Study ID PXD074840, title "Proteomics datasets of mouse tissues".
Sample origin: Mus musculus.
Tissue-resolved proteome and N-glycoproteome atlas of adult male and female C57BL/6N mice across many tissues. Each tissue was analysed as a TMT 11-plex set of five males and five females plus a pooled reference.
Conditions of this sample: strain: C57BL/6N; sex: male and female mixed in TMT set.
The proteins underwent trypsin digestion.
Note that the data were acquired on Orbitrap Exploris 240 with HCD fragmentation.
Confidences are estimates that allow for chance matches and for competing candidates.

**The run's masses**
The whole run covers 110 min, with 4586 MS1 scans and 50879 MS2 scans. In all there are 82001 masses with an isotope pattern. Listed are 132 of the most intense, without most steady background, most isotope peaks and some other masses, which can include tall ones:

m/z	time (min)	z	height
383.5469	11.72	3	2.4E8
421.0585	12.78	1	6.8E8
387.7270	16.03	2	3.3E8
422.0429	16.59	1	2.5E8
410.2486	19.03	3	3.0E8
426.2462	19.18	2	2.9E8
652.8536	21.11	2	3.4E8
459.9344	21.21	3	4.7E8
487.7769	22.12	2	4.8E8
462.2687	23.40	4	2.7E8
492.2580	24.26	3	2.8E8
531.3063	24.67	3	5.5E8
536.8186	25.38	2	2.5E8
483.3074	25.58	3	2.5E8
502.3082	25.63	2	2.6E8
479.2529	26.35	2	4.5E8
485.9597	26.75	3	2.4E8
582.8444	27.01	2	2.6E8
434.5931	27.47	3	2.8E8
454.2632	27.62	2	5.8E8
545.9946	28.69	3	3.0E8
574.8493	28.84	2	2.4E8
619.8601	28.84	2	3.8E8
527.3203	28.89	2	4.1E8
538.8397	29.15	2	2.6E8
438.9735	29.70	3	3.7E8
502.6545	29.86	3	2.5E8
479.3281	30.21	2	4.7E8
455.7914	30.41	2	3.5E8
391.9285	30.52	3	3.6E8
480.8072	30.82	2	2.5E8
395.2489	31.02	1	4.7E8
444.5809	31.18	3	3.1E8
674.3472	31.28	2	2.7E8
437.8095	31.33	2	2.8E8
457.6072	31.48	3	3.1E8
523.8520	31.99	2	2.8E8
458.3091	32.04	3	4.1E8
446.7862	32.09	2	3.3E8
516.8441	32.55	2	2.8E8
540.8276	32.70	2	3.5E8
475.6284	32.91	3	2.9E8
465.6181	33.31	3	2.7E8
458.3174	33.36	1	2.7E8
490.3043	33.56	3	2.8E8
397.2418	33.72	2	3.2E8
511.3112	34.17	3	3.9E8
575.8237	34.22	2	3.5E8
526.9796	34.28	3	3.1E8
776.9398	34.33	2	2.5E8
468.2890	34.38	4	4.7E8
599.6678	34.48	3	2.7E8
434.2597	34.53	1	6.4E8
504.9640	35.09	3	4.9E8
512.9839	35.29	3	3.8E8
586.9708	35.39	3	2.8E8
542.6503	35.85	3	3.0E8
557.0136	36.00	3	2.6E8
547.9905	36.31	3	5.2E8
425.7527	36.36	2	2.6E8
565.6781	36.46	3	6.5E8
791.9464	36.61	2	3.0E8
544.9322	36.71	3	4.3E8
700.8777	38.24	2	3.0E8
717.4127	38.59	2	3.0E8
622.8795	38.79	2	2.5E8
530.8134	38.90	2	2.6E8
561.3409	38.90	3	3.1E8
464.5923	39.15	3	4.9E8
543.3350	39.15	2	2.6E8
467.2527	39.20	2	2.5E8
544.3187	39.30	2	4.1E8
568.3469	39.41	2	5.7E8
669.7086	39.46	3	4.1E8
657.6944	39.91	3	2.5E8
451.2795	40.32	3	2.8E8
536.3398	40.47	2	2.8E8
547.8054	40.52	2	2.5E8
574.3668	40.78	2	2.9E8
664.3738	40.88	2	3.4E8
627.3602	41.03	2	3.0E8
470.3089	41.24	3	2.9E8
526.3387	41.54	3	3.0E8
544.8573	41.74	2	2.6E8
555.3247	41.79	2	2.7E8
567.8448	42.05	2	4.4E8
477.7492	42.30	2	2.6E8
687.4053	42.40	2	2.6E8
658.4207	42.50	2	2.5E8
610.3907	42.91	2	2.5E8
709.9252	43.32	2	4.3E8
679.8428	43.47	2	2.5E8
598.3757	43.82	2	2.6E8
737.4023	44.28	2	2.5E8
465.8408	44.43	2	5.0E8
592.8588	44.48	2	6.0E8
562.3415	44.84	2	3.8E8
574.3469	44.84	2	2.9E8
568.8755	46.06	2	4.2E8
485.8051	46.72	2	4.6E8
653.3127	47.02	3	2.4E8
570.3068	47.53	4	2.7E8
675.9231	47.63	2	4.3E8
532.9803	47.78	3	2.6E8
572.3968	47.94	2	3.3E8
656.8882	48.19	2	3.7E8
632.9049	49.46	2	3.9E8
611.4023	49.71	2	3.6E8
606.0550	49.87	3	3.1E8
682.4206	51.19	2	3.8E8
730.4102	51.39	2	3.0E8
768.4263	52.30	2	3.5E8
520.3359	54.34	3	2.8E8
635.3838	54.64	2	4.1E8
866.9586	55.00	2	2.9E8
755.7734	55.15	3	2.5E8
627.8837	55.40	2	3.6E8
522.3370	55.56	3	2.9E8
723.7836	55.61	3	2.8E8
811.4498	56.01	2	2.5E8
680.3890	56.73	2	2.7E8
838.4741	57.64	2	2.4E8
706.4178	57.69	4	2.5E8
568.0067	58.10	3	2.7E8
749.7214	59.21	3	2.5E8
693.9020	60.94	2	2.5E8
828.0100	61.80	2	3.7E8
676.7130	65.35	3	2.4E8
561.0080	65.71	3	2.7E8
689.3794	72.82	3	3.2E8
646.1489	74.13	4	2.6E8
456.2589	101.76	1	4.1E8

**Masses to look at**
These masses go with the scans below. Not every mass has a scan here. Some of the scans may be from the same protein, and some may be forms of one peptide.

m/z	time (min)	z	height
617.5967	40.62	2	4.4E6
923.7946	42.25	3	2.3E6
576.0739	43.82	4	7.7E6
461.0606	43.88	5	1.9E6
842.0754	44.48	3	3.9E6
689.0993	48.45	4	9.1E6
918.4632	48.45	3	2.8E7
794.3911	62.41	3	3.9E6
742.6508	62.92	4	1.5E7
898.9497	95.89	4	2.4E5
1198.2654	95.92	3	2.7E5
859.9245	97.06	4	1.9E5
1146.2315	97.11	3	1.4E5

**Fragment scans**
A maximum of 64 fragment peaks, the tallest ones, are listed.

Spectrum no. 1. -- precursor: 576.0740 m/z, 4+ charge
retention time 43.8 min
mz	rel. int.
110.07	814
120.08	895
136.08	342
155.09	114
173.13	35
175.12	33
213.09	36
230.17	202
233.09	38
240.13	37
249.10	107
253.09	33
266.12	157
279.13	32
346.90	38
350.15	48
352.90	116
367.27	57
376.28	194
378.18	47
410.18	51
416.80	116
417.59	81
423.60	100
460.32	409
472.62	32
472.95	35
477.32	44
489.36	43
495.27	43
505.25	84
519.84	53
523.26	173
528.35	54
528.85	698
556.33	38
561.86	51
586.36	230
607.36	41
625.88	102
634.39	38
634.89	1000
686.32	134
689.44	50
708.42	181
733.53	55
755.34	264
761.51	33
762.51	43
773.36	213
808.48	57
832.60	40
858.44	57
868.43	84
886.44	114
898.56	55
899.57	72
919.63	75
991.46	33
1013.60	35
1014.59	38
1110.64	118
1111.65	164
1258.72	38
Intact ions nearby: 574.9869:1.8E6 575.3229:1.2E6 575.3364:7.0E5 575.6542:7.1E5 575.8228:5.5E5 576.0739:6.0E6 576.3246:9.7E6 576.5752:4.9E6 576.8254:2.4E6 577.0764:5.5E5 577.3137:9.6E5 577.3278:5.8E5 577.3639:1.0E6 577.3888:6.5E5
Peak annotations: y7²⁺ = 634.89, immonium F = 120.08, immonium H = 110.07, y5²⁺ = 528.85, y4²⁺ = 460.32, immonium Y = 136.08, b7-H2O = 755.34, y6²⁺ = 586.36, b7 = 773.36, tag ion = 230.17, y1 = 376.28, y8²⁺ = 708.42, b5 = 523.26, b2 = 266.12, b6 = 686.32, y5³⁺ = 352.90, y3²⁺ = 416.80, b8 = 886.44, b2-NH3 = 249.10, y7-H2O²⁺ = 625.88, y7³⁺ = 423.60, b8-H2O = 868.43, b5-H2O = 505.25, y4 = 919.63, y2²⁺ = 367.27, a8 = 858.44, y10²⁺ = 808.48, y2 = 733.53, y5-H2O²⁺ = 519.84, b4 = 410.18, internal-PDH = 350.15, b7-H2O²⁺ = 378.18, a5 = 495.27, y3 = 832.60, internal-PD = 213.09, y8³⁺ isotope = 472.95, internal-DH = 253.09, y8³⁺ = 472.62
ID: HQGSLYSLFPDHSVK(+229.16)K(+229.16)
Estimated probability: 99%

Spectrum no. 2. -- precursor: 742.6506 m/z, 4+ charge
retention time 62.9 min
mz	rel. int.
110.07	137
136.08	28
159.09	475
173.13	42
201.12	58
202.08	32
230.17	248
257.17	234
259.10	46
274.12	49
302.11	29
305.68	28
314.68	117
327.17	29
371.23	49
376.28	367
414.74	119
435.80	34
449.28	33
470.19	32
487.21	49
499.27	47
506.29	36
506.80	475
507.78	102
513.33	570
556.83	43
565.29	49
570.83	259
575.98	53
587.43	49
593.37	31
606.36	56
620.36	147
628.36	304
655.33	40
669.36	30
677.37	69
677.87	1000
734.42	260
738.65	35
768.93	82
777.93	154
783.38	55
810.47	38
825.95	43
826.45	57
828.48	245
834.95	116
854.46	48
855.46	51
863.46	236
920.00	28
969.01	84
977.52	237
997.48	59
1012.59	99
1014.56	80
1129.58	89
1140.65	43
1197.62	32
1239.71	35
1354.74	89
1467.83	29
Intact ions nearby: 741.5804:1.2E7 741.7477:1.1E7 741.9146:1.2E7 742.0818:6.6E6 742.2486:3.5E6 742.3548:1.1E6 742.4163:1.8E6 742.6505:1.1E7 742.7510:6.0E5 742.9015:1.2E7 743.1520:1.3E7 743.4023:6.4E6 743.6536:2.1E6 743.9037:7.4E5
Peak annotations: b7²⁺ = 677.87, y2 = 513.33, b4²⁺ = 506.80, immonium W = 159.09, y1 = 376.28, y3 = 628.36, b8²⁺ = 734.42, b5²⁺ = 570.83, tag ion = 230.17, y5 = 828.48, b13²⁺ = 977.52, b11²⁺ = 863.46, y2²⁺ = 257.17, b9²⁺ = 777.93, b6²⁺ = 620.36, immonium H = 110.07, y5²⁺ = 414.74, y3²⁺ = 314.68, b10²⁺ = 834.95, y6²⁺ = 507.78, b4 = 1012.59, b7 = 1354.74, y7 = 1129.58, b13-NH3²⁺ = 969.01, b9-H2O²⁺ = 768.93, y6 = 1014.56, internal-IS = 201.12, b10-NH3²⁺ = 826.45, y4²⁺ = 371.23, internal-WS = 274.12, y7²⁺ = 565.29, b1 = 587.43, b11-H2O²⁺ = 854.46, y6-NH3²⁺ = 499.27, internal-SNG = 259.10, b10-H2O²⁺ = 825.95, b5 = 1140.65, internal-IS-CO = 173.13, y5-H2O = 810.47, b6 = 1239.71, b3²⁺ = 449.28, internal-SN = 202.08, b7-NH3²⁺ = 669.36, internal-DW = 302.11, b8 = 1467.83, immonium Y = 136.08, y3-H2O²⁺ = 305.68, b12²⁺ = 920.00
ID: (+229.16)-K(+229.16)YFDQVDISNGLDWSLDHK(+229.16)
Estimated probability: 99%

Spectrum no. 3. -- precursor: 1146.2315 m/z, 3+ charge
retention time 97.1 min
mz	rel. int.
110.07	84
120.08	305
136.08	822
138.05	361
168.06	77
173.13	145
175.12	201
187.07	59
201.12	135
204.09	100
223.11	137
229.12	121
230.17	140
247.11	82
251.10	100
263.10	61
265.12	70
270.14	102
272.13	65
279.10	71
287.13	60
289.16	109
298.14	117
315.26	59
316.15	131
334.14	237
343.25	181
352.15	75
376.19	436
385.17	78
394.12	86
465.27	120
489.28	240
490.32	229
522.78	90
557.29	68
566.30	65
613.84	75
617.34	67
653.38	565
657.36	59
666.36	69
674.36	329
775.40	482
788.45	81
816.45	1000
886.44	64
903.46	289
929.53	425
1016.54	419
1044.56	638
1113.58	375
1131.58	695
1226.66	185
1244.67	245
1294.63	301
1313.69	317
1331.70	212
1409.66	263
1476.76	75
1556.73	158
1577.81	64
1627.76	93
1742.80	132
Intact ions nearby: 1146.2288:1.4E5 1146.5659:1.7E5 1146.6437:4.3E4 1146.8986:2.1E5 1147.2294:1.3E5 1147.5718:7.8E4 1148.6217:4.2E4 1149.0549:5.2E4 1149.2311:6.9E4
Peak annotations: b4 = 816.45, immonium Y = 136.08, b7 = 1131.58, b6 = 1044.56, b3 = 653.38, y7 = 775.40, y3 = 376.19, b5 = 929.53, y9 = 1016.54, b7-H2O = 1113.58, y6 = 674.36, b9-H2O = 1313.69, immonium F = 120.08, y11 = 1294.63, y8 = 903.46, y12 = 1409.66, b8 = 1244.67, y4 = 489.28, internal-DAF = 334.14, b2 = 490.32, b9 = 1331.70, y1 = 175.12, b8-H2O = 1226.66, b1 = 343.25, y13 = 1556.73, internal-SL-CO = 173.13, tag ion = 230.17, internal-SY-CO = 223.11, internal-SL = 201.12, y15 = 1742.80, internal-IDS = 316.15, internal-ID = 229.12, internal-IDS-H2O = 298.14, y2 = 289.16, internal-SY = 251.10, y14 = 1627.76, internal-DYD = 394.12, internal-YT-H2O = 247.11, a4 = 788.45, b10-H2O = 1476.76, internal-SYT = 352.15, internal-DY = 279.10, internal-YT = 265.12, y5 = 617.34, y2-NH3 = 272.13, y8-NH3 = 886.44, b11-H2O = 1577.81, internal-FD = 263.10, internal-QTG = 287.13, a1 = 315.26, internal-DA = 187.07
ID: (+229.16)-IFYYIDSLSYTVDAFDYDLQTGQISNR
Estimated probability: 95%

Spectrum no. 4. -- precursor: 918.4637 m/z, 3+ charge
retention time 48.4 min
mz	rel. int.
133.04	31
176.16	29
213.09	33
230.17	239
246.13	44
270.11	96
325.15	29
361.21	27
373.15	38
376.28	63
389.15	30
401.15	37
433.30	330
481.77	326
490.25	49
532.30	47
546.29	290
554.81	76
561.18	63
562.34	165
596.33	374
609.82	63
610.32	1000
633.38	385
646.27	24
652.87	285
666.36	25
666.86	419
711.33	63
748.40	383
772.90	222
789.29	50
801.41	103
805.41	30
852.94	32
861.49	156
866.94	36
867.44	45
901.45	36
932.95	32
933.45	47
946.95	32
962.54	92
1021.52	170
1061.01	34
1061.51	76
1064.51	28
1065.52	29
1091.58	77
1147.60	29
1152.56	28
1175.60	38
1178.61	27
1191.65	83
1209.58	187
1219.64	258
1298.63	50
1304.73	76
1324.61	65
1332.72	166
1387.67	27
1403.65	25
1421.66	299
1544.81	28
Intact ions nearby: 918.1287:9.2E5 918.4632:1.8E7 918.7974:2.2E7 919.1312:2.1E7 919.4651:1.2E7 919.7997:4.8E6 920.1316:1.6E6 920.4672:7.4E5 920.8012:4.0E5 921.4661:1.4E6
Peak annotations: b6²⁺ = 610.32, b7²⁺ = 666.86, y4 = 633.38, y5 = 748.40, y2 = 433.30, b4²⁺ = 481.77, y11 = 1421.66, b5²⁺ = 546.29, b6 = 1219.64, tag ion = 230.17, b9²⁺ = 772.90, y9 = 1209.58, y7 = 1021.52, b7 = 1332.72, y3 = 562.34, y6 = 861.49, b10²⁺ = 801.41, internal-PDG = 270.11, b4 = 962.54, a6 = 1191.65, b5 = 1091.58, a7 = 1304.73, b14²⁺ isotope = 1061.51, y10 = 1324.61, internal-PDGMC(+57.02) = 561.18, y11²⁺ = 711.33, y1 = 376.28, b2 = 490.25, b11²⁺ isotope = 867.44, internal-PDGM = 401.15, b11²⁺ = 866.94, b14²⁺ = 1061.01, internal-PD = 213.09, b12²⁺ = 946.95, immonium C(cam) = 133.04, internal-C(+57.02)ID = 389.15, y8 = 1152.56, b9 = 1544.81, b1 = 361.21, y11-H2O = 1403.65
ID: (+229.16)-MEK(+229.16)DEQIPDGMC(+57.02)IDAEGK(+229.16)
Estimated probability: 99%

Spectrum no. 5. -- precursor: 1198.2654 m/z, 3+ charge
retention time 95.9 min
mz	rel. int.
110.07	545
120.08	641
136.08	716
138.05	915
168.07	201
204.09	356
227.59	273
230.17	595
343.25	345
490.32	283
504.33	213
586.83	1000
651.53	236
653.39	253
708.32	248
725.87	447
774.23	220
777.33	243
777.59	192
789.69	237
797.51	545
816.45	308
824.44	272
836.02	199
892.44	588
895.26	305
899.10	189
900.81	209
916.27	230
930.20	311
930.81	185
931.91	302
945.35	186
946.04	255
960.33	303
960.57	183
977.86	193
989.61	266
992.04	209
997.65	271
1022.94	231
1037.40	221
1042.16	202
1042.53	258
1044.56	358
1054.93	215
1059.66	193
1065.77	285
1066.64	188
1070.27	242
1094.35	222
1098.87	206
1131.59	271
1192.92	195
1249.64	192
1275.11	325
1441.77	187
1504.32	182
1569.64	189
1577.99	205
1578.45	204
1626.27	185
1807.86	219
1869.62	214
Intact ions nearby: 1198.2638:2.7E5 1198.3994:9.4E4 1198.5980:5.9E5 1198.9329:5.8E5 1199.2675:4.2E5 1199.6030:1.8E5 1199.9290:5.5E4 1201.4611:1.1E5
Relative to scan 3, this peptide measures about 156.10 Da heavier. Recurring here: that scan's b1, b2, b3, b4, b6 and b7.
Peak annotations: y10²⁺ = 586.83, immonium Y = 136.08, immonium F = 120.08, tag ion = 230.17, y15²⁺ = 892.44, y12²⁺ = 725.87, b6 = 1044.56, b1 = 343.25, y22²⁺ = 1275.11, b4 = 816.45, b2 = 490.32, b7 = 1131.59, y9-NH3 = 1042.53, b3 = 653.39
ID: (+229.16)-IFYYIDSLSYTVDAFDYDLQTGQISNRR
Estimated probability: 90%

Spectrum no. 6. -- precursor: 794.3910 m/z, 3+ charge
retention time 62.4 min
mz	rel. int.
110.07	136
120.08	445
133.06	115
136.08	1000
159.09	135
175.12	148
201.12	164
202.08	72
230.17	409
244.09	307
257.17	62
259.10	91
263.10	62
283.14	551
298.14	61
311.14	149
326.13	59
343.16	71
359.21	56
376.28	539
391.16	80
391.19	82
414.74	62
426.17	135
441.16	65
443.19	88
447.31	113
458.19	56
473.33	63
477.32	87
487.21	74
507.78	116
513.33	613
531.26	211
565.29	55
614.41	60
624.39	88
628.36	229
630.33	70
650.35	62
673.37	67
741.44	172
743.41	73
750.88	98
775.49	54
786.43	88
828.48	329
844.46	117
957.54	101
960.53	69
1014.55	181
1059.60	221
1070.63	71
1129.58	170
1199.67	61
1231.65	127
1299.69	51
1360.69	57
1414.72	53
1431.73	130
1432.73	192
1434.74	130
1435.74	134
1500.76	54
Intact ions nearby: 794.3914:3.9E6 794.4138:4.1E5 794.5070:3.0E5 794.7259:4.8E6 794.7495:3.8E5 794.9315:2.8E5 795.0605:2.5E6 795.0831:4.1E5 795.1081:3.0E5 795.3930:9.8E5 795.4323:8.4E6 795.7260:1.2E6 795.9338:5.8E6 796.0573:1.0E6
Against scan 2, the neutral mass is about 586.42 Da lighter. Shared peaks include scan 2's y2²⁺, y3, y5, y5²⁺, y6, y6²⁺, y7 and y7²⁺. Shifted by that mass: that scan's b4 to 426.17 (b3 here).
Peak annotations: immonium Y = 136.08, y2 = 513.33, a2 = 283.14, y1 = 376.28, immonium F = 120.08, tag ion = 230.17, y5 = 828.48, internal-DQ = 244.09, y3 = 628.36, y6 = 1014.55, y4 = 741.44, y7 = 1129.58, internal-IS = 201.12, b2 = 311.14, immonium H = 110.07, immonium W = 159.09, b3 = 426.17, y6²⁺ = 507.78, y11²⁺ = 750.88, internal-SNG = 259.10, internal-FDQ = 391.16, internal-SN = 202.08, internal-DQV = 343.16, y2²⁺ = 257.17, internal-FD = 263.10, y5²⁺ = 414.74, y9²⁺ = 650.35, internal-DQVD = 458.19, y7²⁺ = 565.29, y11 = 1500.76, y9 = 1299.69
ID: YFDQVDISNGLDWSLDHK(+229.16)
Estimated probability: 99%

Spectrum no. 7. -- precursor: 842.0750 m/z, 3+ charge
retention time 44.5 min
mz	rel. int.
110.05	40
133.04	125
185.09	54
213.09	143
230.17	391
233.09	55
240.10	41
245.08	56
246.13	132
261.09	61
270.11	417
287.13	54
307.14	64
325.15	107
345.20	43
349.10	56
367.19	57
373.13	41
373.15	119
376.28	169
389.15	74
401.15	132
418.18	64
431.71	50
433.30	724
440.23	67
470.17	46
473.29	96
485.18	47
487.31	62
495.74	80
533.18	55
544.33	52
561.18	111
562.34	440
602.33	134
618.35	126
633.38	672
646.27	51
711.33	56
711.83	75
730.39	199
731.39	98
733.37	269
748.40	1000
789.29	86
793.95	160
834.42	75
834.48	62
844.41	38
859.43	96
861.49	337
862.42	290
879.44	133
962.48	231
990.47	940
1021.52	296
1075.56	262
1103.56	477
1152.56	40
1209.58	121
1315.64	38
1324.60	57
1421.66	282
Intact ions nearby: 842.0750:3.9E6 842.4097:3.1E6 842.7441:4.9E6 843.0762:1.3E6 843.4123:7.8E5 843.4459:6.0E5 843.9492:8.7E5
Compared with scan 4, the neutral mass is about 229.17 Da lighter. Recurring here: that scan's y5, y6, y7, y8, y9, y10, y11 and y11²⁺. Moved by the same mass, divided by the ion's charge: scan 4's b2 to 261.09, b4 to 733.37, b4²⁺ to 367.19, b5 to 862.42, b5²⁺ to 431.71.
Peak annotations: y5 = 748.40, b6 = 990.47, y2 = 433.30, y4 = 633.38, b7 = 1103.56, y3 = 562.34, internal-PDG = 270.11, tag ion = 230.17, y6 = 861.49, y7 = 1021.52, b5 = 862.42, y11 = 1421.66, b4 = 733.37, a7 = 1075.56, a6 = 962.48, y5-H2O = 730.39, y1 = 376.28, internal-PD = 213.09, internal-EK(+229.16)D = 602.33, internal-PDGM = 401.15, b3 = 618.35, immonium C(cam) = 133.04, y9 = 1209.58, internal-PDGMC(+57.02) = 561.18, internal-K(+229.16)D = 473.29, b6²⁺ = 495.74, y11²⁺ isotope = 711.83, a5 = 834.42, internal-C(+57.02)ID = 389.15, internal-EK(+229.16) = 487.31, b2 = 261.09, y10 = 1324.60, b4²⁺ = 367.19, internal-GMC(+57.02) = 349.10, internal-DE = 245.08, y11²⁺ = 711.33, a2 = 233.09, internal-PD-CO = 185.09, y3-H2O = 544.33, b5²⁺ = 431.71, internal-DEQ = 373.13, y8 = 1152.56, b9 = 1315.64, b5-H2O = 844.41
ID: MEK(+229.16)DEQIPDGMC(+57.02)IDAEGK(+229.16)
Estimated probability: 99%

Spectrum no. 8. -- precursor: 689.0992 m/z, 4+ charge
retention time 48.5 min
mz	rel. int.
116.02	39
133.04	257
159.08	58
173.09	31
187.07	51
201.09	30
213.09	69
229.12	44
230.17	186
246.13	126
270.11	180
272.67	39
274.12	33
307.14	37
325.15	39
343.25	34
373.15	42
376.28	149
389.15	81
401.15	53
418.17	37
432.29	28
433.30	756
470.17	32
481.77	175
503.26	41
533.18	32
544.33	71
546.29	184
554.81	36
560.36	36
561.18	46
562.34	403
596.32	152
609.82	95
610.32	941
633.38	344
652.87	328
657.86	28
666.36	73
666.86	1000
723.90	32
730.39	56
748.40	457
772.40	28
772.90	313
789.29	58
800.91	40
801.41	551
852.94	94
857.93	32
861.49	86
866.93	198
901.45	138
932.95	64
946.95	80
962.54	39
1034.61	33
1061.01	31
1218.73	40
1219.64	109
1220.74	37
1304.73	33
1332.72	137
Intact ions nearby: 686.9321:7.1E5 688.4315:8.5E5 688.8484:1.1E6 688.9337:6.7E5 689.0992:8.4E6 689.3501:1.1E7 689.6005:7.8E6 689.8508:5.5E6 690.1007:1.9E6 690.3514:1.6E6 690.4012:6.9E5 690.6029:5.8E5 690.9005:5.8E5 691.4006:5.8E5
Same neutral mass as scan 4, in a different charge state and at about the same time. Recurring here: scan 4's b12²⁺, b14²⁺, y1, y2, y3, y4, y5 and y6.
Peak annotations: b7²⁺ = 666.86, b6²⁺ = 610.32, y2 = 433.30, b10²⁺ = 801.41, y5 = 748.40, y3 = 562.34, y4 = 633.38, b9²⁺ = 772.90, immonium C(cam) = 133.04, b11²⁺ = 866.93, tag ion = 230.17, b5²⁺ = 546.29, internal-PDG = 270.11, b4²⁺ = 481.77, y1 = 376.28, b7 = 1332.72, internal-C(+57.02)I-CO = 246.13, b6 = 1219.64, y6 = 861.49, internal-C(+57.02)ID = 389.15, b12²⁺ = 946.95, y3-H2O = 544.33, internal-PD = 213.09, internal-DA-CO = 159.08, y5-H2O = 730.39, internal-PDGM = 401.15, internal-DA = 187.07, internal-PDGMC(+57.02) = 561.18, internal-ID = 229.12, y3-H2O²⁺ = 272.67, b4 = 962.54, a7 = 1304.73, internal-C(+57.02)I = 274.12, b11-H2O²⁺ = 857.93, b14²⁺ = 1061.01, internal-AE-CO = 173.09, internal-AE = 201.09, b7-H2O²⁺ = 657.86
ID: (+229.16)-MEK(+229.16)DEQIPDGMC(+57.02)IDAEGK(+229.16)
Estimated probability: 99%

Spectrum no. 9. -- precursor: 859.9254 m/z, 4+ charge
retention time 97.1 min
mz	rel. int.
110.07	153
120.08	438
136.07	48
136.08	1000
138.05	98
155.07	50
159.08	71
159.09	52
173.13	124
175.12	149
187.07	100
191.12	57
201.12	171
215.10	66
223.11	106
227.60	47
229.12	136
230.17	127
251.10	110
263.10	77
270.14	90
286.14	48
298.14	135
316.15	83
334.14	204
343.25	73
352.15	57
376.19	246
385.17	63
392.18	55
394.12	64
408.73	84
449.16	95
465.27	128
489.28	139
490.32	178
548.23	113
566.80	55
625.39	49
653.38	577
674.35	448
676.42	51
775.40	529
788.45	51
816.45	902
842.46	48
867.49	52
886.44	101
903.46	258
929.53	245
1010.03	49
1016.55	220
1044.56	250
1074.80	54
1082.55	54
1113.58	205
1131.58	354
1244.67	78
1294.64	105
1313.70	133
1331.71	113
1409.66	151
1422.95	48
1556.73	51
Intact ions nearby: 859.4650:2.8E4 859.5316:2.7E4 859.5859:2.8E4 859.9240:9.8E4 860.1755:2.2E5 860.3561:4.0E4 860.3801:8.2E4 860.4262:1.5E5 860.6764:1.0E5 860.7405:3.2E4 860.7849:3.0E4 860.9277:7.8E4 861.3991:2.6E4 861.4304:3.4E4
Same neutral mass as scan 3, in a different charge state and at about the same time. Recurring here: scan 3's y4, y6, y7, y8, y9, y11, y12 and y13.
Peak annotations: immonium Y = 136.08, b4 = 816.45, b3 = 653.38, y7 = 775.40, y6 = 674.35, immonium F = 120.08, b7 = 1131.58, y8 = 903.46, b6 = 1044.56, y3 = 376.19, b5 = 929.53, y9 = 1016.55, b7-H2O = 1113.58, internal-DAF = 334.14, b2 = 490.32, internal-SL = 201.12, y12 = 1409.66, y1 = 175.12, y4 = 489.28, internal-ID = 229.12, internal-IDS-H2O = 298.14, b9-H2O = 1313.70, tag ion = 230.17, internal-SL-CO = 173.13, b9 = 1331.71, internal-SY = 251.10, internal-SY-CO = 223.11, y11 = 1294.64, y8-NH3 = 886.44, internal-DA = 187.07, internal-DAFD = 449.16, internal-IDS = 316.15, b8 = 1244.67, internal-FD = 263.10, b1 = 343.25, internal-TG = 159.08, internal-VD = 215.10, internal-DYD = 394.12, internal-SYT = 352.15, internal-YID = 392.18, y13 = 1556.73, a4 = 788.45, a3 = 625.39, internal-VDA = 286.14
ID: (+229.16)-IFYYIDSLSYTVDAFDYDLQTGQISNR
Estimated probability: 98%

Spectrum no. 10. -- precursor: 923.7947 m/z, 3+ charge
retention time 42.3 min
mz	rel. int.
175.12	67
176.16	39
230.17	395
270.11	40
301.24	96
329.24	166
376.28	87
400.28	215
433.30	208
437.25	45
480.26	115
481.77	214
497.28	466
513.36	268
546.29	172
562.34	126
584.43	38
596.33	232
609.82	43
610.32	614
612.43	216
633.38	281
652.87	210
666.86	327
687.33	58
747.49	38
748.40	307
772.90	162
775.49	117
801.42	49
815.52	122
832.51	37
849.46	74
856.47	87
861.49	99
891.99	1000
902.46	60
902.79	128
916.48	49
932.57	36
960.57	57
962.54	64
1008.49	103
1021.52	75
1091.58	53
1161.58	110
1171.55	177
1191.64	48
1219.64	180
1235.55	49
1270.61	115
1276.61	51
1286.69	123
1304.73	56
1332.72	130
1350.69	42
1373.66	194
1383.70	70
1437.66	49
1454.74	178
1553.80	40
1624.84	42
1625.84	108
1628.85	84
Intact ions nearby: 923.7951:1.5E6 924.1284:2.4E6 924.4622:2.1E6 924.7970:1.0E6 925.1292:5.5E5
Compared with scan 4, this peptide measures about 15.99 Da heavier. The peaks in common include that scan's b10²⁺, y1, y2, y3, y4, y5, y6 and y7. Moved by the same mass: scan 4's y11 to 1437.66.
Peak annotations: b6²⁺ = 610.32, tag ion = 230.17, b7²⁺ = 666.86, y5 = 748.40, y4 = 633.38, b4²⁺ = 481.77, y2 = 433.30, y11-CH4SO = 1373.66, b6 = 1219.64, b5²⁺ = 546.29, b9²⁺ = 772.90, b7 = 1332.72, p-CH4SO³⁺ isotope = 902.79, y3 = 562.34, y9-CH4SO = 1161.58, y6 = 861.49, y1 = 376.28, y7 = 1021.52, b4 = 962.54, p-CH4SO³⁺ = 902.46, a7 = 1304.73, b5 = 1091.58, y11 = 1437.66, b10²⁺ = 801.42, a6 = 1191.64, internal-PDG = 270.11
ID: (+229.16)-MEK(+229.16)DEQIPDGM(+15.99)C(+57.02)IDAEGK(+229.16)
Estimated probability: 99%

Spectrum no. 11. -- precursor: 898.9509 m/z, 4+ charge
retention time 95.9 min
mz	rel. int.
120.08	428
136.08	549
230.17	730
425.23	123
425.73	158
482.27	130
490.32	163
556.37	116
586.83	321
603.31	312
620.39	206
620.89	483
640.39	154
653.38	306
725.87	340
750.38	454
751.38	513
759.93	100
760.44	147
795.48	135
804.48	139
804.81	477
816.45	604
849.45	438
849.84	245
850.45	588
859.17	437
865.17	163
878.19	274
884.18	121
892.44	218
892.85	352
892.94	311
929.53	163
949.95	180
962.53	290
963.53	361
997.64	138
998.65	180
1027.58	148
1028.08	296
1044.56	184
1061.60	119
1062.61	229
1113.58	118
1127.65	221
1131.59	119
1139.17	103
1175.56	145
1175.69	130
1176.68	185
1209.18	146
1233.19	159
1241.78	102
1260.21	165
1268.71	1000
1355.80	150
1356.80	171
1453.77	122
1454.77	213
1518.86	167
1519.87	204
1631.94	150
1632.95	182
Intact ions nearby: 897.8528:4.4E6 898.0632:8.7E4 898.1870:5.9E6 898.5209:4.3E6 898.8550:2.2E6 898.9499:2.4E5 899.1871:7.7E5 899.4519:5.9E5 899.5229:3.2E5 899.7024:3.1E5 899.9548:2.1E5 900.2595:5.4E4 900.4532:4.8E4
The same neutral mass as scan 5, at another charge and at about the same time. Recurring here: that scan's b2, b3, b4, b6, b7, y10²⁺, y12²⁺ and y15²⁺.
Peak annotations: tag ion = 230.17, b4 = 816.45, immonium Y = 136.08, immonium F = 120.08, y12²⁺ = 725.87, y10²⁺ = 586.83, y15²⁺ isotope = 892.94, b3 = 653.38, y15²⁺ = 892.44, b6 = 1044.56, y16²⁺ = 949.95, b2 = 490.32, b5 = 929.53, b7 = 1131.59, b7-H2O = 1113.58
ID: (+229.16)-IFYYIDSLSYTVDAFDYDLQTGQISNRR
Estimated probability: 90%
Probably mixed in: (+229.16)-GMGGAFVLVLYDEIK(+229.16)K(+229.16)YT [z=3] - b5 = 603.31, y3 = 640.39, b6 = 750.38, b7 = 849.45, b8 = 962.53, y4 = 997.64, b9 = 1061.60

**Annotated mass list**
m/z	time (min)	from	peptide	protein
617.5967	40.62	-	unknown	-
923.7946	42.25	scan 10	(+229.16)-MEK(+229.16)DEQIPDGM(+15.99)C(+57.02)IDAEGK(+229.16)	Rgn
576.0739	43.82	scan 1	HQGSLYSLFPDHSVK(+229.16)K(+229.16)	Rgn
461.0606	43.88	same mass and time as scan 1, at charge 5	HQGSLYSLFPDHSVK(+229.16)K(+229.16)	Rgn
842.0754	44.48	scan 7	MEK(+229.16)DEQIPDGMC(+57.02)IDAEGK(+229.16)	Rgn
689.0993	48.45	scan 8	(+229.16)-MEK(+229.16)DEQIPDGMC(+57.02)IDAEGK(+229.16)	Rgn
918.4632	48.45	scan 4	(+229.16)-MEK(+229.16)DEQIPDGMC(+57.02)IDAEGK(+229.16)	Rgn
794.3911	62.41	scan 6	YFDQVDISNGLDWSLDHK(+229.16)	Rgn
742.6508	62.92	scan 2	(+229.16)-K(+229.16)YFDQVDISNGLDWSLDHK(+229.16)	Rgn
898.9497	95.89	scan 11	(+229.16)-IFYYIDSLSYTVDAFDYDLQTGQISNRR	Rgn
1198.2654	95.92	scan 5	(+229.16)-IFYYIDSLSYTVDAFDYDLQTGQISNRR	Rgn
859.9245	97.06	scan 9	(+229.16)-IFYYIDSLSYTVDAFDYDLQTGQISNR	Rgn
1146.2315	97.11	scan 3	(+229.16)-IFYYIDSLSYTVDAFDYDLQTGQISNR	Rgn

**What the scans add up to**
- Scans 1, 2, 3, 4, 5, 6, 7, 8, 9, 10 and 11: 6 peptides of Regucalcin (Rgn, Q64374). These scans cover residues 130-191 and 196-213 of its 299 residues.